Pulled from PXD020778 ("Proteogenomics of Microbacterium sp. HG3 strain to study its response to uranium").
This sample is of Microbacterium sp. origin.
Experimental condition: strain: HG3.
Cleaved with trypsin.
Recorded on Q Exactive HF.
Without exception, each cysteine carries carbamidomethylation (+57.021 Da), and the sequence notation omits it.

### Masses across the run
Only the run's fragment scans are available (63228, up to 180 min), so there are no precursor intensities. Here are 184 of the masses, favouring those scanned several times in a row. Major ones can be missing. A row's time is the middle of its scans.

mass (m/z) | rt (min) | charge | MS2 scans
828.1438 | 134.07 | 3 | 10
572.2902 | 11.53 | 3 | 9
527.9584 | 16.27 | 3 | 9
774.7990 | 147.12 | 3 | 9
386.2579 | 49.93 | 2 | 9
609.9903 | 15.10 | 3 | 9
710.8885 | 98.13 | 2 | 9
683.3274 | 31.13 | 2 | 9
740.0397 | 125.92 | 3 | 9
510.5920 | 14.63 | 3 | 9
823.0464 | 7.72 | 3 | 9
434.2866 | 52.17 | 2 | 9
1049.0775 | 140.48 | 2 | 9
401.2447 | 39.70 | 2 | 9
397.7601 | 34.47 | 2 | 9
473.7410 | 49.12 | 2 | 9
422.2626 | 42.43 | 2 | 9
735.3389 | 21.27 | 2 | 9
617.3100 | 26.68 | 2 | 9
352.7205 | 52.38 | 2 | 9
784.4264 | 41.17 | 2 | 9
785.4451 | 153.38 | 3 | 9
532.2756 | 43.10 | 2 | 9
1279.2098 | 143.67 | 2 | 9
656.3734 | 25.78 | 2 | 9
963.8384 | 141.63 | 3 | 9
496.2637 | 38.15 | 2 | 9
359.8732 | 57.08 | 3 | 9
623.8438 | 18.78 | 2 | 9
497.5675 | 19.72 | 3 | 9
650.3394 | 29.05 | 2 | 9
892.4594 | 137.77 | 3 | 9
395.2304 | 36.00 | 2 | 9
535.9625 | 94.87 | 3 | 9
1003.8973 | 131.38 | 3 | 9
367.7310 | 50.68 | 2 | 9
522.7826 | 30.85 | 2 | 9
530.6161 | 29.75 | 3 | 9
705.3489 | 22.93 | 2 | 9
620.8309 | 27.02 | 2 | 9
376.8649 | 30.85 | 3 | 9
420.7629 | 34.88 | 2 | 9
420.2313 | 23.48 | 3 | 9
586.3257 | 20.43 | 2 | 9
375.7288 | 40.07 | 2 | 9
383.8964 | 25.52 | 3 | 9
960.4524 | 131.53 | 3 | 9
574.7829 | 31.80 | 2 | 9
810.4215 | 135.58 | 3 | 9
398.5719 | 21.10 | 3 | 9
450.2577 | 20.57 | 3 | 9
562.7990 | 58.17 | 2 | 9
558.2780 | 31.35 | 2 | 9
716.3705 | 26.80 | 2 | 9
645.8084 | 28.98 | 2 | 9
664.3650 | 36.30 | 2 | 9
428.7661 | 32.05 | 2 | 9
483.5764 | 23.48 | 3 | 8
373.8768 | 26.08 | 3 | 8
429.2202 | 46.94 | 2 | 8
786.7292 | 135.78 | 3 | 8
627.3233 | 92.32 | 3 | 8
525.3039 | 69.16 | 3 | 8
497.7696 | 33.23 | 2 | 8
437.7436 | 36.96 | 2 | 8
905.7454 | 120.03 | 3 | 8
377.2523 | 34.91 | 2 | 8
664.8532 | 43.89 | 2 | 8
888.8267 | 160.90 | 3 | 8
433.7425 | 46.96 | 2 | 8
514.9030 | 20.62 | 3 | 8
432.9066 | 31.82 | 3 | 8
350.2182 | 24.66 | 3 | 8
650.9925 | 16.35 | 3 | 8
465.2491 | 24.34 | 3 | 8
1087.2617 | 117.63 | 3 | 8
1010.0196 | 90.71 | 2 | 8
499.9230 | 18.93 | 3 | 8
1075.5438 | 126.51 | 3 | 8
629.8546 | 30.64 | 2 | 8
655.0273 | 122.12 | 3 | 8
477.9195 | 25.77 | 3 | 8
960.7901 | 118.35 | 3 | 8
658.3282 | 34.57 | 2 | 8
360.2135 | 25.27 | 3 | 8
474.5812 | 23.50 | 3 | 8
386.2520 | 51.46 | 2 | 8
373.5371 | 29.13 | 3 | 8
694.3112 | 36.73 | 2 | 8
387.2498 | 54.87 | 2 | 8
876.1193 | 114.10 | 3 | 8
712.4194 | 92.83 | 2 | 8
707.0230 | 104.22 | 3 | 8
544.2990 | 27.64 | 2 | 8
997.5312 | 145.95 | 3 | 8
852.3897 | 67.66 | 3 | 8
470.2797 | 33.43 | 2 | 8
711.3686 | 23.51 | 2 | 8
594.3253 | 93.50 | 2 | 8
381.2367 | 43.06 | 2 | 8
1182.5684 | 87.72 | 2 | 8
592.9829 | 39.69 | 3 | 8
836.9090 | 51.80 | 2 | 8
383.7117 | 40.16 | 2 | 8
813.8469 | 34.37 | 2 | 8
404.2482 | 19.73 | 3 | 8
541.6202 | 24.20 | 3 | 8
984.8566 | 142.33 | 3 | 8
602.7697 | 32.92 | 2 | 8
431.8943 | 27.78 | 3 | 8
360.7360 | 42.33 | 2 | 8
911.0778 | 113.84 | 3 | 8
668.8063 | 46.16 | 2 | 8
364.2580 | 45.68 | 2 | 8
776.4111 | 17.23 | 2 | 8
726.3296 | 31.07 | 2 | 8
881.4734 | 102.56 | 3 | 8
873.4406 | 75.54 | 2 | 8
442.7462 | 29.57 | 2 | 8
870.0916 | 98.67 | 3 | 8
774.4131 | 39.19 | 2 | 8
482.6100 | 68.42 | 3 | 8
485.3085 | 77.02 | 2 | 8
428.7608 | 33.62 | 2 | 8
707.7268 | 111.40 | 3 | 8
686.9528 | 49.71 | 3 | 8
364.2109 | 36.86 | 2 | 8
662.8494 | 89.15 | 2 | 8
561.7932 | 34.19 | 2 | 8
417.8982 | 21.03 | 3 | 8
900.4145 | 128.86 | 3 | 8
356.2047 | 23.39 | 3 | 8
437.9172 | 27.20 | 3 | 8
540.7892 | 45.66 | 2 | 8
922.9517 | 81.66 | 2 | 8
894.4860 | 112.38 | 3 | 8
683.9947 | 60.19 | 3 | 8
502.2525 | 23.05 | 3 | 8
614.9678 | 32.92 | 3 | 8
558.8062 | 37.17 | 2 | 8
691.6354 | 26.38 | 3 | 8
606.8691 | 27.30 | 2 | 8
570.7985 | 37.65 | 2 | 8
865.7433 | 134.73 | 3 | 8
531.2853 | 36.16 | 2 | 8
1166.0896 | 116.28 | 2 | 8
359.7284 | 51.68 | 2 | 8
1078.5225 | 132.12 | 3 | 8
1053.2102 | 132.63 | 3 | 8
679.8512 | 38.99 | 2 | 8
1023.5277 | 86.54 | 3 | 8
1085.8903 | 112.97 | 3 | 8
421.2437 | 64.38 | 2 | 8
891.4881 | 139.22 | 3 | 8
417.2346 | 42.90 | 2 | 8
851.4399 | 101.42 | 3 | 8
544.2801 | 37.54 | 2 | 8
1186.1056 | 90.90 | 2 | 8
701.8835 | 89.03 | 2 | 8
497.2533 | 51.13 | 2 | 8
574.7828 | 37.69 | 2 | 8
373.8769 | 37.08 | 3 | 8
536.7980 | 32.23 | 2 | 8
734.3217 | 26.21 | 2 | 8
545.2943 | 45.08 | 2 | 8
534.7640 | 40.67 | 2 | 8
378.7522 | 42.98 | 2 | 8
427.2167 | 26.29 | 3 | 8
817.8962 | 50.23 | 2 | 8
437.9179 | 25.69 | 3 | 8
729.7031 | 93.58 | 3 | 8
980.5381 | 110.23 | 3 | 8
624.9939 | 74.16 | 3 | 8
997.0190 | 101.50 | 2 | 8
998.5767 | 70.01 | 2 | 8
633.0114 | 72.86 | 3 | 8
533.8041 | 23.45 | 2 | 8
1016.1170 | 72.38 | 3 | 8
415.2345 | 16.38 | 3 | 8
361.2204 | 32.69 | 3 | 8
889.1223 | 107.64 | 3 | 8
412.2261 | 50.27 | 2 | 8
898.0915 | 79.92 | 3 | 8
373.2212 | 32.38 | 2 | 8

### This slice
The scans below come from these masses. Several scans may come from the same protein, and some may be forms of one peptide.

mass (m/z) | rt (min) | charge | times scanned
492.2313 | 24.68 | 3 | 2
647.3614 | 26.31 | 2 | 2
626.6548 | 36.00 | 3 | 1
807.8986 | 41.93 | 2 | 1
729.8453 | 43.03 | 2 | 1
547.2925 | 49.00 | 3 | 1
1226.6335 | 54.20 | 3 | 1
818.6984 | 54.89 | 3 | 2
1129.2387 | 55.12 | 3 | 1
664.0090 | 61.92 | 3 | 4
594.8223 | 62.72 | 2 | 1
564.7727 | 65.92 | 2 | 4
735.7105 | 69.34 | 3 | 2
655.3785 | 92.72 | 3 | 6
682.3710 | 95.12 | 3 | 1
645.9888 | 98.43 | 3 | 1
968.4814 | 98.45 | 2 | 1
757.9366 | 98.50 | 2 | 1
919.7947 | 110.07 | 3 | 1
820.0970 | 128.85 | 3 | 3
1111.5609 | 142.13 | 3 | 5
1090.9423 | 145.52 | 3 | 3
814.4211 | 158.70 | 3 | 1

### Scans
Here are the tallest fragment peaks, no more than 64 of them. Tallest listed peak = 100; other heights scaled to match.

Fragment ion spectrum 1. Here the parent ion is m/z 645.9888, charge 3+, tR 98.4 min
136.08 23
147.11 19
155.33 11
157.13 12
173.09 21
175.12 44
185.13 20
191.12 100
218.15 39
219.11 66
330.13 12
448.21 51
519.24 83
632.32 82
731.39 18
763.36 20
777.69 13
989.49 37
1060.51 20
Marked peaks:
a2 191.12
y5 519.24
y6 632.32
b2 219.11
y4 448.21
y2 218.15
y9 989.49
internal-AT 173.09
b8 763.36
y10 1060.51
internal-AL 185.13
y1 147.11
y7 731.39
internal-AEE 330.13
internal-AL-CO 157.13
Interpretation: AFATSDVALAEEVIADDAK, probability 0.99
From: Phosphate-specific transport system accessory protein PhoU (MLI01_05350, A0A4Y4B596, Microbacterium maritypicum)

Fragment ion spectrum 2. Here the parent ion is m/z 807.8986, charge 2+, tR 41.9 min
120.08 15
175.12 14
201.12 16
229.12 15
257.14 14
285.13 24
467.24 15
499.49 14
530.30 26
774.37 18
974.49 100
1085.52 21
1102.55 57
Marked peaks:
y8 974.49
y9 1102.55
y4 530.30
internal-FH 285.13
y9-NH3 1085.52
y6 774.37
a2 201.12
immonium F 120.08
b2 229.12
y1 175.12
internal-FH-CO 257.14
Interpretation: EVFHQSLEDLQNR, probability 0.99
From: Phosphate-specific transport system accessory protein PhoU (MLI01_05350, A0A4Y4B596, Microbacterium maritypicum)

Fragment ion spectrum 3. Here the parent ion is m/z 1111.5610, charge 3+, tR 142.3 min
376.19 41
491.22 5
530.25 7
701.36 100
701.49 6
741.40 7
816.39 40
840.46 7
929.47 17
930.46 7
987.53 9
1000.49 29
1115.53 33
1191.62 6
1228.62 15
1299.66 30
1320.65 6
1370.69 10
Marked peaks:
y7 701.36
y4 376.19
y8 816.39
y11 1115.53
y13 1299.66
y10 1000.49
y9 929.47
y12 1228.62
y14 1370.69
b8 987.53
b6 741.40
b7 840.46
b10 1191.62
b11 1320.65
y5 491.22
Interpretation: LRENLDVFGFELTDAEIAAIDALDPLDGSGR, probability 0.99
From: 2,5-diketo-D-gluconic acid reductase (MLI01_06650, A0A4Y4B5M7, Microbacterium maritypicum)

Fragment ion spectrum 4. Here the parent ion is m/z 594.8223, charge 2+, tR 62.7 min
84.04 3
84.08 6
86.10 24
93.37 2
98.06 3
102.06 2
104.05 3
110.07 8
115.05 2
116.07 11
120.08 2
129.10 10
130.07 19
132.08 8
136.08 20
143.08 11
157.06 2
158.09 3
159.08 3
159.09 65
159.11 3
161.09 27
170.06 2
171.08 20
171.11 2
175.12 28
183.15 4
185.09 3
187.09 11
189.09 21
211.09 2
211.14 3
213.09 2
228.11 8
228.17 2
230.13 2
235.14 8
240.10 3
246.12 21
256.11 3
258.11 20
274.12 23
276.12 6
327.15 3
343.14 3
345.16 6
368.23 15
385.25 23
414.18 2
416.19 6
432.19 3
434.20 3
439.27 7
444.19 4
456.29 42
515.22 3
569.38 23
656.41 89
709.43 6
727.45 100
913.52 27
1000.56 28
Marked peaks:
y7 727.45
y6 656.41
immonium W 159.09
y4 456.29
y9 1000.56
y1 175.12
y8 913.52
a2 161.09
immonium L/I 86.10
internal-SW 274.12
y3 385.25
y5 569.38
b2 189.09
internal-SW-CO 246.12
b2-H2O 171.08
b3-H2O 258.11
y3-NH3 368.23
y4-NH3 439.27
b3 276.12
y7-H2O 709.43
internal-SWA 345.16
internal-PL-CO 183.15
b4-H2O 444.19
internal-SW-H2O 256.11
y1-NH3 158.09
internal-SWA-H2O 327.15
b5-H2O 515.22
internal-SSWA 432.19
internal-PL 211.14
Interpretation: TSSWASIAPLR, probability 0.99

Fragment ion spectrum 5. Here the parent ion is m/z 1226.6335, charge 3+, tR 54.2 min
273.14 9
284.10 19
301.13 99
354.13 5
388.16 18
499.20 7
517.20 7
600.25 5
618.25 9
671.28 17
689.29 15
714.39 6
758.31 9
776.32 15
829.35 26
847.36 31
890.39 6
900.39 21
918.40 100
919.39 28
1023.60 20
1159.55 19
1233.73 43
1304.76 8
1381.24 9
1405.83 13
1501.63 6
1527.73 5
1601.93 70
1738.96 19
Marked peaks:
b9 918.40
b2 301.13
y16 1601.93
y12 1233.73
b8 847.36
b8-H2O 829.35
b9-H2O 900.39
y10 1023.60
b3 388.16
b6-H2O 671.28
b6 689.29
b7 776.32
y14 1405.83
b5 618.25
a2 273.14
b7-H2O 758.31
y13 1304.76
b4-H2O 499.20
b4 517.20
y7 714.39
b19-H2O^2 890.39
b16 1501.63
b5-H2O 600.25
Interpretation: YHSETASAAPAAASDAPAQAAHPVTAPIPVIGSQPVAR, probability 0.90

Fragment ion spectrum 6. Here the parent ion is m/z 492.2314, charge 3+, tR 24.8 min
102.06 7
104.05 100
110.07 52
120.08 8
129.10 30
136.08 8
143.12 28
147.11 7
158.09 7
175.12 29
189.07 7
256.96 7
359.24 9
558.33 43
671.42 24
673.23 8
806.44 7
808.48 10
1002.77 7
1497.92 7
Marked peaks:
immonium M 104.05
immonium H 110.07
y5 558.33
y1 175.12
y6 671.42
y7 808.48
y3 359.24
immonium E 102.06
y1-NH3 158.09
b2 189.07
Interpretation: MGDM(+15.99)SEHIAQLAR, probability 0.85 or M(+15.99)GDMSEHIAQLAR, probability 0.10
The site of the modification is ambiguous.
From: Phosphate-specific transport system accessory protein PhoU (MLI01_05350, A0A4Y4B596, Microbacterium maritypicum)

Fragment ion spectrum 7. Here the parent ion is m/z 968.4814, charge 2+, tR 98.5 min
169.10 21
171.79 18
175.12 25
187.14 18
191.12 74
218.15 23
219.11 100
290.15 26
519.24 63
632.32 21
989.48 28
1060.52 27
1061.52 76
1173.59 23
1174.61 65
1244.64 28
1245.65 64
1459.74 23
Same neutral mass as scan 1, in a different charge state and at about the same time. Shared peaks include that scan's b2, y2, y5, y6, y9 and y10.
Marked peaks:
b2 219.11
a2 191.12
y5 519.24
y9 989.48
y12 1244.64
y10 1060.52
b3 290.15
y11 1173.59
y2 218.15
y6 632.32
Interpretation: AFATSDVALAEEVIADDAK, probability 0.99
From: Phosphate-specific transport system accessory protein PhoU (MLI01_05350, A0A4Y4B596, Microbacterium maritypicum)

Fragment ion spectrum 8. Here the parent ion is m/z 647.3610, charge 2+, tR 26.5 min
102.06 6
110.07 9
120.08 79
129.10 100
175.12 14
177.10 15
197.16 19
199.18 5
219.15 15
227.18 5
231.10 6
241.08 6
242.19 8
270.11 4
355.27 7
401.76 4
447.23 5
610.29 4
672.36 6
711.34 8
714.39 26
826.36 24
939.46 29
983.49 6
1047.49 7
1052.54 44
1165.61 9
Marked peaks:
y10 1052.54
y9 939.46
y8 826.36
y1 175.12
y11 1165.61
b2 242.19
y7 711.34
b3 355.27
y5 447.23
y6 610.29
Interpretation: KIIIDTYGGASR, probability 0.99
From: Methionine adenosyltransferase (metK, A0ACD4BAM5, Microbacterium maritypicum)

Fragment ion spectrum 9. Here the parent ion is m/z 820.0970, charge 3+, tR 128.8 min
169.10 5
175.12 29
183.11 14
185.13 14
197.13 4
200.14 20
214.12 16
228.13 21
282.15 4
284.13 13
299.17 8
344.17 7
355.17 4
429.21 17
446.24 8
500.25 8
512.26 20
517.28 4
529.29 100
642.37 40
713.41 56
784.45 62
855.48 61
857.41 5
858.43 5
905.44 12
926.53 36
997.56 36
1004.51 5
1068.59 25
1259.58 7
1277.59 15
Marked peaks:
y4 529.29
y7 784.45
y8 855.48
y6 713.41
y5 642.37
y10 997.56
y9 926.53
y1 175.12
y11 1068.59
b2 228.13
a2 200.14
y4-NH3 512.26
b4-NH3 429.21
internal-AAA 214.12
b13 1277.59
internal-AI 185.13
b9 905.44
b4 446.24
b5-NH3 500.25
b3 299.17
y2-NH3 344.17
b13-H2O 1259.58
b10 1004.51
internal-PA 169.10
b3-NH3 282.15
b5 517.28
internal-PAW 355.17
Interpretation: QVAFASTAEVDSAIAAAAAALPAWR, probability 0.99

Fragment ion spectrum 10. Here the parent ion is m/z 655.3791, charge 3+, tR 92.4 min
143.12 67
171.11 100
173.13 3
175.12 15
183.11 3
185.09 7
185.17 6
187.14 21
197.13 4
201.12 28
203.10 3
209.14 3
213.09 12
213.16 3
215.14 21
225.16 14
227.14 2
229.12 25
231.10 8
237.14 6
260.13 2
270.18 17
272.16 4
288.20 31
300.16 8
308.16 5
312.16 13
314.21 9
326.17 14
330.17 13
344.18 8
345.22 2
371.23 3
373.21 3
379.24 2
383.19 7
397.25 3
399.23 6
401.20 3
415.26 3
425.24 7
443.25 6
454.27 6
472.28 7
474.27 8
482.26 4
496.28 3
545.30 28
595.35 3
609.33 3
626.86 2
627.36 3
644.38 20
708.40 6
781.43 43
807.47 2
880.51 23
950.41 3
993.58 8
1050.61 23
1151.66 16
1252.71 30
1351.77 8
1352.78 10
Marked peaks:
b2 171.11
a2 143.12
y7 781.43
y2 288.20
y12 1252.71
internal-VT 201.12
y5 545.30
internal-VE 229.12
y8 880.51
y10 1050.61
internal-TL-CO 187.14
internal-TL 215.14
y6 644.38
b3 270.18
y11 1151.66
y1 175.12
internal-ETL-H2O 326.17
internal-VET 330.17
internal-VET-H2O 312.16
internal-ET-H2O 213.09
y13 M+1 1352.78
internal-TLV 314.21
internal-AVE 300.16
y13 1351.77
internal-ETL 344.18
y4 474.27
internal-ET 231.10
y9 993.58
internal-TT-H2O 185.09
internal-LV-CO 185.17
b4 399.23
internal-VETL 443.25
internal-VH 237.14
b5-H2O 482.26
internal-TGL 272.16
internal-TL-H2O 197.13
internal-LV 213.16
a4 371.23
internal-VT-CO 173.13
internal-AVET 401.20
internal-TLVT 415.26
internal-VH-CO 209.14
y12^2 M+1 627.36
b6-H2O 595.35
internal-VT-H2O 183.11
internal-TTGL 373.21
internal-TT 203.10
y12^2 626.86
internal-TTG 260.13
Interpretation: VAVETLVTTGLVHVAGEIR, probability 0.99
From: Methionine adenosyltransferase (metK, A0ACD4BAM5, Microbacterium maritypicum)

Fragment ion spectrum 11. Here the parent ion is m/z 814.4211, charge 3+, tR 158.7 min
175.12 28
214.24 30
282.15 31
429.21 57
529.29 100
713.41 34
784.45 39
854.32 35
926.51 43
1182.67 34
Relative to scan 9, the neutral mass is about 17.03 Da lighter. The peaks in common include scan 9's y1, y4, y6, y7 and y9. Shifted by that mass: scan 9's b3 to 282.15, b4 to 429.21.
Marked peaks:
y4 529.29
b4 429.21
y9 926.51
y7 784.45
y6 713.41
b3 282.15
y1 175.12
Interpretation: (-17.03)-QVAFASTAEVDSAIAAAAAALPAWR, probability 0.90

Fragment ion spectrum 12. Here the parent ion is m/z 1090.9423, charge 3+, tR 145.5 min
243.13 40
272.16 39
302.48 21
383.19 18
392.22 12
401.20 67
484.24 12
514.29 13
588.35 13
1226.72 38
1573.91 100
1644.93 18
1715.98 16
Marked peaks:
y15 1573.91
b4 401.20
internal-LE 243.13
b3 272.16
y12 1226.72
b4-H2O 383.19
y16 1644.93
y17 1715.98
b5 514.29
y6 588.35
Interpretation: SALELTTVADLEAAGLAAPHIVQNILAASALAR, probability 0.90

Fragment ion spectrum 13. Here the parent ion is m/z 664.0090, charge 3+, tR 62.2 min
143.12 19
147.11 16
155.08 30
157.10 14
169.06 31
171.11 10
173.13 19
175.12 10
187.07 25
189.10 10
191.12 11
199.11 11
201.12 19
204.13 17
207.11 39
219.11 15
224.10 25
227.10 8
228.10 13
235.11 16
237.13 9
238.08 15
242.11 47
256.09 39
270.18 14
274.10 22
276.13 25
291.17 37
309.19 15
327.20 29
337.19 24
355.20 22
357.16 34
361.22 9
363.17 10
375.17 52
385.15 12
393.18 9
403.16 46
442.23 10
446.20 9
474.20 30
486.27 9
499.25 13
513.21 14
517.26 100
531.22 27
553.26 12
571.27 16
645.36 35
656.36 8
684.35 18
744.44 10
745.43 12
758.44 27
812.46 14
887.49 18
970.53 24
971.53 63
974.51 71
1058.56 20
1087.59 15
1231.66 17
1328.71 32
Marked peaks:
y5 517.26
y9 974.51
internal-PGS 242.11
b4-H2O 403.16
internal-SF-CO 207.11
b3-H2O 256.09
y3 291.17
y6 645.36
y13 1328.71
b2-H2O 169.06
b5-H2O 474.20
internal-PG 155.08
b6-H2O 531.22
y7 758.44
internal-PGS-H2O 224.10
internal-FAG 276.13
b2 187.07
internal-KPE-H2O 337.19
internal-KPE 355.20
b3 274.10
internal-GL-CO 143.12
internal-SI 201.12
internal-SI-CO 173.13
y8 887.49
y2 204.13
y12 1231.66
internal-SF 235.11
y1 147.11
internal-PGSISE 571.27
y10 1087.59
internal-FA 219.11
y5-H2O 499.25
internal-PE-CO 199.11
internal-FA-CO 191.12
internal-GSFA 363.17
internal-GL 171.11
internal-KPES 442.23
internal-PE 227.10
Interpretation: EGSFAGLPGSISEIKPESGK, probability 0.99
From: Transcription termination/antitermination protein NusG (nusG, A0AAJ5SHC6, Microbacterium maritypicum)

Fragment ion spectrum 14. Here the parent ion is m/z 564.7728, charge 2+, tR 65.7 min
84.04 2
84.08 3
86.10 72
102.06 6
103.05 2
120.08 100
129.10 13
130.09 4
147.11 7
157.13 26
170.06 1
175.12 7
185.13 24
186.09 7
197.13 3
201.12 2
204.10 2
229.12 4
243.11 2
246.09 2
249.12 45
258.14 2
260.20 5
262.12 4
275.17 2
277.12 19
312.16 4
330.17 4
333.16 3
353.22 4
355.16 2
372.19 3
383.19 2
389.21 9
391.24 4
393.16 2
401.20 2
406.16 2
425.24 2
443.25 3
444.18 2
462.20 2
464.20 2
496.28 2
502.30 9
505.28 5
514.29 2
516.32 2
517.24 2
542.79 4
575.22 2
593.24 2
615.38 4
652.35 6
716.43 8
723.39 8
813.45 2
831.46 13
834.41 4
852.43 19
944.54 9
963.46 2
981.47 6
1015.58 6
Marked peaks:
immonium F 120.08
immonium L/I 86.10
a2 249.12
b2 277.12
y7 852.43
y1-H2O 129.10
y6 723.39
y1 147.11
y5 652.35
immonium E 102.06
y8 981.47
y4 505.28
y2 260.20
y3 391.24
internal-FN 262.12
y7-H2O 834.41
y1-NH3 130.09
immonium K-NH3 84.08
internal-AFN 333.16
internal-FNM 393.16
b3 406.16
immonium E-H2O 84.04
internal-EAFN 462.20
internal-AFNM 464.20
internal-NM 246.09
y8-H2O 963.46
Interpretation: FEEAFNMLK, probability 0.99
From: Transcription termination/antitermination protein NusG (nusG, A0AAJ5SHC6, Microbacterium maritypicum)

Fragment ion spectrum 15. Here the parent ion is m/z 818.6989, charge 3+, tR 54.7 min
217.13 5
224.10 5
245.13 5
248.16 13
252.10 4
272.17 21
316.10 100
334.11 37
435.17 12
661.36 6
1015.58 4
Marked peaks:
b3-H2O 316.10
b3 334.11
y2 248.16
y6 661.36
internal-FP-CO 217.13
internal-FP 245.13
Interpretation: EGM(+15.99)FPPIVM(+15.99)DEERDDEGNITK, probability 0.60

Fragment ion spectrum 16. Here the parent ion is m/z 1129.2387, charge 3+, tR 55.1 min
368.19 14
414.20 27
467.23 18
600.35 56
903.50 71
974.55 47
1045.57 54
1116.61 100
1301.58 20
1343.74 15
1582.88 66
Marked peaks:
y11 1116.61
y8 903.50
y16 1582.88
y5 600.35
y10 1045.57
y9 974.55
b5-H2O 414.20
y13 1343.74
internal-PAAQ 368.19
Interpretation: AASTTAPSEAQHTNAHIDPAAQVAAAGFVPVQTR, probability 0.60

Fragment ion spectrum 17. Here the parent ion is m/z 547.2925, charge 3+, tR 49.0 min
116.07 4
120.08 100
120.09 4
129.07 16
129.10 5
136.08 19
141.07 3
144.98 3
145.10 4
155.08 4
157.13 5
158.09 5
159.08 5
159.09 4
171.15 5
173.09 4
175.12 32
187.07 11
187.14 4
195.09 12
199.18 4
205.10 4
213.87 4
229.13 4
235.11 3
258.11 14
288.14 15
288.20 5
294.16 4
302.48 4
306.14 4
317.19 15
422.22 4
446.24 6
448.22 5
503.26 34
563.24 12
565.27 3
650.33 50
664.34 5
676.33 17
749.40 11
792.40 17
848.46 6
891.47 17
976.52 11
Marked peaks:
immonium F 120.08
y6 650.33
y5 503.26
y1 175.12
b9 891.47
b8 792.40
b2 129.07
y3 317.19
b3 258.11
internal-GH 195.09
internal-GE 187.07
y9 976.52
y7 749.40
y8 848.46
y4 446.24
y1-NH3 158.09
b7 664.34
internal-GE-CO 159.08
y2-NH3 229.13
internal-GHVQ 422.22
internal-GHV 294.16
internal-FG 205.10
b6 565.27
Interpretation: AGEIGHVQVVFGEAAR, probability 0.99
From: a variant or close relative of ROK family transcriptional regulator (NMQ05_00545, A0ACD4B6V8, Microbacterium maritypicum)

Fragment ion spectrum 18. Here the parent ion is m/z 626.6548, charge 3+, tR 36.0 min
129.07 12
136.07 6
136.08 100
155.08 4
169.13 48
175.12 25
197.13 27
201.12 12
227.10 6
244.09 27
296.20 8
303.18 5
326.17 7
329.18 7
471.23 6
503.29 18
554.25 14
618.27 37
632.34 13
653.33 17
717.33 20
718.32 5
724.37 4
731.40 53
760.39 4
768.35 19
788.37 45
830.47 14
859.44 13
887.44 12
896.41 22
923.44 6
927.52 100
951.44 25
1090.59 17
Marked peaks:
immonium Y 136.08
y8 927.52
y6 731.40
internal-PV-CO 169.13
b8 788.37
b6 618.27
internal-PV 197.13
b9 951.44
y1 175.12
b7 717.33
y4 503.29
y9 1090.59
y7 830.47
y5 632.34
b9-CH4SO 887.44
internal-TV 201.12
internal-PVV 296.20
internal-TVQ 329.18
a9 923.44
b5 471.23
y2 303.18
b8-CH4SO 724.37
y13-NH3^2 760.39
Interpretation: RAGGEM(+15.99)VAYPVVETVQR, probability 0.99
Likely also present: GADLQDVTYDR, charge 2, m/z 626.79; its peaks: b2 129.07, b3 244.09, y4 554.25, y5 653.33, y6 768.35, y7 896.41

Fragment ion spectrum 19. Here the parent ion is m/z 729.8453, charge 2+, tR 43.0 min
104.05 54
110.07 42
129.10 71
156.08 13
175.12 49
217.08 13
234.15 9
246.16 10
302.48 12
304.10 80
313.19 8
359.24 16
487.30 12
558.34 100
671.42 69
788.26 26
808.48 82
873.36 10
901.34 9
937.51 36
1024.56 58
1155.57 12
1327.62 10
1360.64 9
Against scan 6, the neutral mass is about 16.00 Da lighter. Shared peaks include scan 6's y1, y3, y5, y6 and y7.
Marked peaks:
y5 558.34
y7 808.48
b3 304.10
y6 671.42
y9 1024.56
immonium M 104.05
y1 175.12
immonium H 110.07
y8 937.51
b7 788.26
y3 359.24
internal-SE 217.08
y4 487.30
y10 1155.57
y2 246.16
y12 1327.62
internal-IAQ 313.19
Interpretation: MGDMSEHIAQLAR, probability 0.98
From: Phosphate-specific transport system accessory protein PhoU (MLI01_05350, A0A4Y4B596, Microbacterium maritypicum)

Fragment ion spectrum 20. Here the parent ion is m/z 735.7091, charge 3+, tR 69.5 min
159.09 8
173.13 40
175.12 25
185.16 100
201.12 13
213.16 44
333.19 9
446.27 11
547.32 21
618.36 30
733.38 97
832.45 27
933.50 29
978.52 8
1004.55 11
Marked peaks:
a2 185.16
y7 733.38
b2 213.16
internal-LS-CO 173.13
y6 618.36
y9 933.50
y8 832.45
y1 175.12
y5 547.32
internal-LS 201.12
y4 446.27
y10 1004.55
y3 333.19
immonium W 159.09
Interpretation: VLSDNWKGEATATVDATLASR, probability 0.99
From: Phosphate-specific transport system accessory protein PhoU (MLI01_05350, A0A4Y4B596, Microbacterium maritypicum)

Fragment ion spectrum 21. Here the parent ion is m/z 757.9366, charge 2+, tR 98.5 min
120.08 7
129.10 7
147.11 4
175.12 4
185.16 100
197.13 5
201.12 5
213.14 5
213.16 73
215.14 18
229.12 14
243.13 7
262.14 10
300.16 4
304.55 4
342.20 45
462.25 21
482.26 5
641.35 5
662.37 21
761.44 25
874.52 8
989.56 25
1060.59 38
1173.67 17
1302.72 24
Marked peaks:
a2 185.16
b2 213.16
b3 342.20
y10 1060.59
y7 761.44
y9 989.56
y12 1302.72
y4 462.25
y6 662.37
internal-EI-CO 215.14
y11 1173.67
internal-VE 229.12
y2 262.14
y8 874.52
y1-H2O 129.10
internal-EI 243.13
b6 641.35
internal-VT 201.12
internal-IAD 300.16
y1 147.11
Interpretation: LVEIADLVTVSIDK, probability 0.99
From: Phosphate-specific transport system accessory protein PhoU (MLI01_05350, A0A4Y4B596, Microbacterium maritypicum)

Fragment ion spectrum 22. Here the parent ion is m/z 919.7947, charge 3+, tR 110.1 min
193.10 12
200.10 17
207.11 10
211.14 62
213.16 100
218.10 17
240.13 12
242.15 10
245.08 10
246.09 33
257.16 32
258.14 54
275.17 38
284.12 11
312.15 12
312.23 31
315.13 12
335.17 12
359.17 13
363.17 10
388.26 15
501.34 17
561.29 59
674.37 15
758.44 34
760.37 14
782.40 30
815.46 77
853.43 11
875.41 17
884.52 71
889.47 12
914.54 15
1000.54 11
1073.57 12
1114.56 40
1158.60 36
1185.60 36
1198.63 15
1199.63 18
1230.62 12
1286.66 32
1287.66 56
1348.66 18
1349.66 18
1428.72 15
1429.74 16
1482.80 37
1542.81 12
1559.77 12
Marked peaks:
y8 884.52
y5 561.29
y2-H2O 258.14
y10 1114.56
y11 1185.60
y12 M+1 1349.66
y12 1348.66
b3 200.10
y6 674.37
a4 335.17
y23^3 853.43
b4 363.17
Interpretation: AAGYFSALSTTEPLYADDPLLGEVEK, probability 0.90

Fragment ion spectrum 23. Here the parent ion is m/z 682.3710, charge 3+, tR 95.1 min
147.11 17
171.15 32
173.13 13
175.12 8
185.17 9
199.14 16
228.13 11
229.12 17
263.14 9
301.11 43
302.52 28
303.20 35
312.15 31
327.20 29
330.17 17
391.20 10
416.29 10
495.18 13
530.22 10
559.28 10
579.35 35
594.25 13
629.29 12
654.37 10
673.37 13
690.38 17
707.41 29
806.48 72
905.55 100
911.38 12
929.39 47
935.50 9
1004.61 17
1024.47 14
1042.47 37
Marked peaks: none
Interpretation: not identified
Several fragments fit a peptide of similar m/z: QGDGATVGAGDLVVVQYLGVK, charge 3, m/z 682.70; its peaks: y1 147.11, b3 301.11, y3 303.20, y4 416.29, b6 530.22, y5 579.35, y6 707.41, y7 806.48, y8 905.55, b11 929.39, y9 1004.61, b12 1042.47

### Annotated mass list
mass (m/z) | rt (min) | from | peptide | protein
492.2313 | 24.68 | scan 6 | MGDM(+15.99)SEHIAQLAR (site uncertain) | Phosphate-specific transport system accessory protein PhoU (A0A4Y4B596)
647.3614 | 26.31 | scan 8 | KIIIDTYGGASR | metK
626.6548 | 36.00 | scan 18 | RAGGEM(+15.99)VAYPVVETVQR | -
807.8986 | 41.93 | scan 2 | EVFHQSLEDLQNR | Phosphate-specific transport system accessory protein PhoU (A0A4Y4B596)
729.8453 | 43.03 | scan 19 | MGDMSEHIAQLAR | Phosphate-specific transport system accessory protein PhoU (A0A4Y4B596)
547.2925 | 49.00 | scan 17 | AGEIGHVQVVFGEAAR | a variant or close relative of ROK family transcriptional regulator (A0ACD4B6V8)
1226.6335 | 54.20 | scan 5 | YHSETASAAPAAASDAPAQAAHPVTAPIPVIGSQPVAR | -
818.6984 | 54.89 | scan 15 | EGM(+15.99)FPPIVM(+15.99)DEERDDEGNITK (uncertain) | -
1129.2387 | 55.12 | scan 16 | AASTTAPSEAQHTNAHIDPAAQVAAAGFVPVQTR (uncertain) | -
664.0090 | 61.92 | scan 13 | EGSFAGLPGSISEIKPESGK | nusG
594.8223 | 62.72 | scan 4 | TSSWASIAPLR | -
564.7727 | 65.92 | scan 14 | FEEAFNMLK | nusG
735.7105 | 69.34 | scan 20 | VLSDNWKGEATATVDATLASR | Phosphate-specific transport system accessory protein PhoU (A0A4Y4B596)
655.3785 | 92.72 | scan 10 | VAVETLVTTGLVHVAGEIR | metK
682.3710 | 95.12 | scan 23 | unassigned | -
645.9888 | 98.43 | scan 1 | AFATSDVALAEEVIADDAK | Phosphate-specific transport system accessory protein PhoU (A0A4Y4B596)
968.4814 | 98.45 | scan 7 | AFATSDVALAEEVIADDAK | Phosphate-specific transport system accessory protein PhoU (A0A4Y4B596)
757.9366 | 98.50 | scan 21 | LVEIADLVTVSIDK | Phosphate-specific transport system accessory protein PhoU (A0A4Y4B596)
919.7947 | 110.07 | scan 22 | AAGYFSALSTTEPLYADDPLLGEVEK | -
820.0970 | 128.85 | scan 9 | QVAFASTAEVDSAIAAAAAALPAWR | -
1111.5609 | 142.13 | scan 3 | LRENLDVFGFELTDAEIAAIDALDPLDGSGR | 2,5-diketo-D-gluconic acid reductase (A0A4Y4B5M7)
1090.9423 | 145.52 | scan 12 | SALELTTVADLEAAGLAAPHIVQNILAASALAR | -
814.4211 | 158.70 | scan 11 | (-17.03)-QVAFASTAEVDSAIAAAAAALPAWR | -

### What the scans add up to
- Scans 1, 2, 6, 7, 19, 20 and 21: 5 peptides of Phosphate-specific transport system accessory protein PhoU (MLI01_05350, A0A4Y4B596, Microbacterium maritypicum). These scans cover residues 7-33, 37-55, 97-109 and 172-192 of its 240 residues.
- Scans 8 and 10: 2 peptides of Methionine adenosyltransferase (metK, A0ACD4BAM5, Microbacterium maritypicum). These scans cover residues 41-59 and 258-269 of its 397 residues.
- Scans 13 and 14: 2 peptides of Transcription termination/antitermination protein NusG (nusG, A0AAJ5SHC6, Microbacterium maritypicum). These scans cover residues 253-261 and 303-322 of its 347 residues.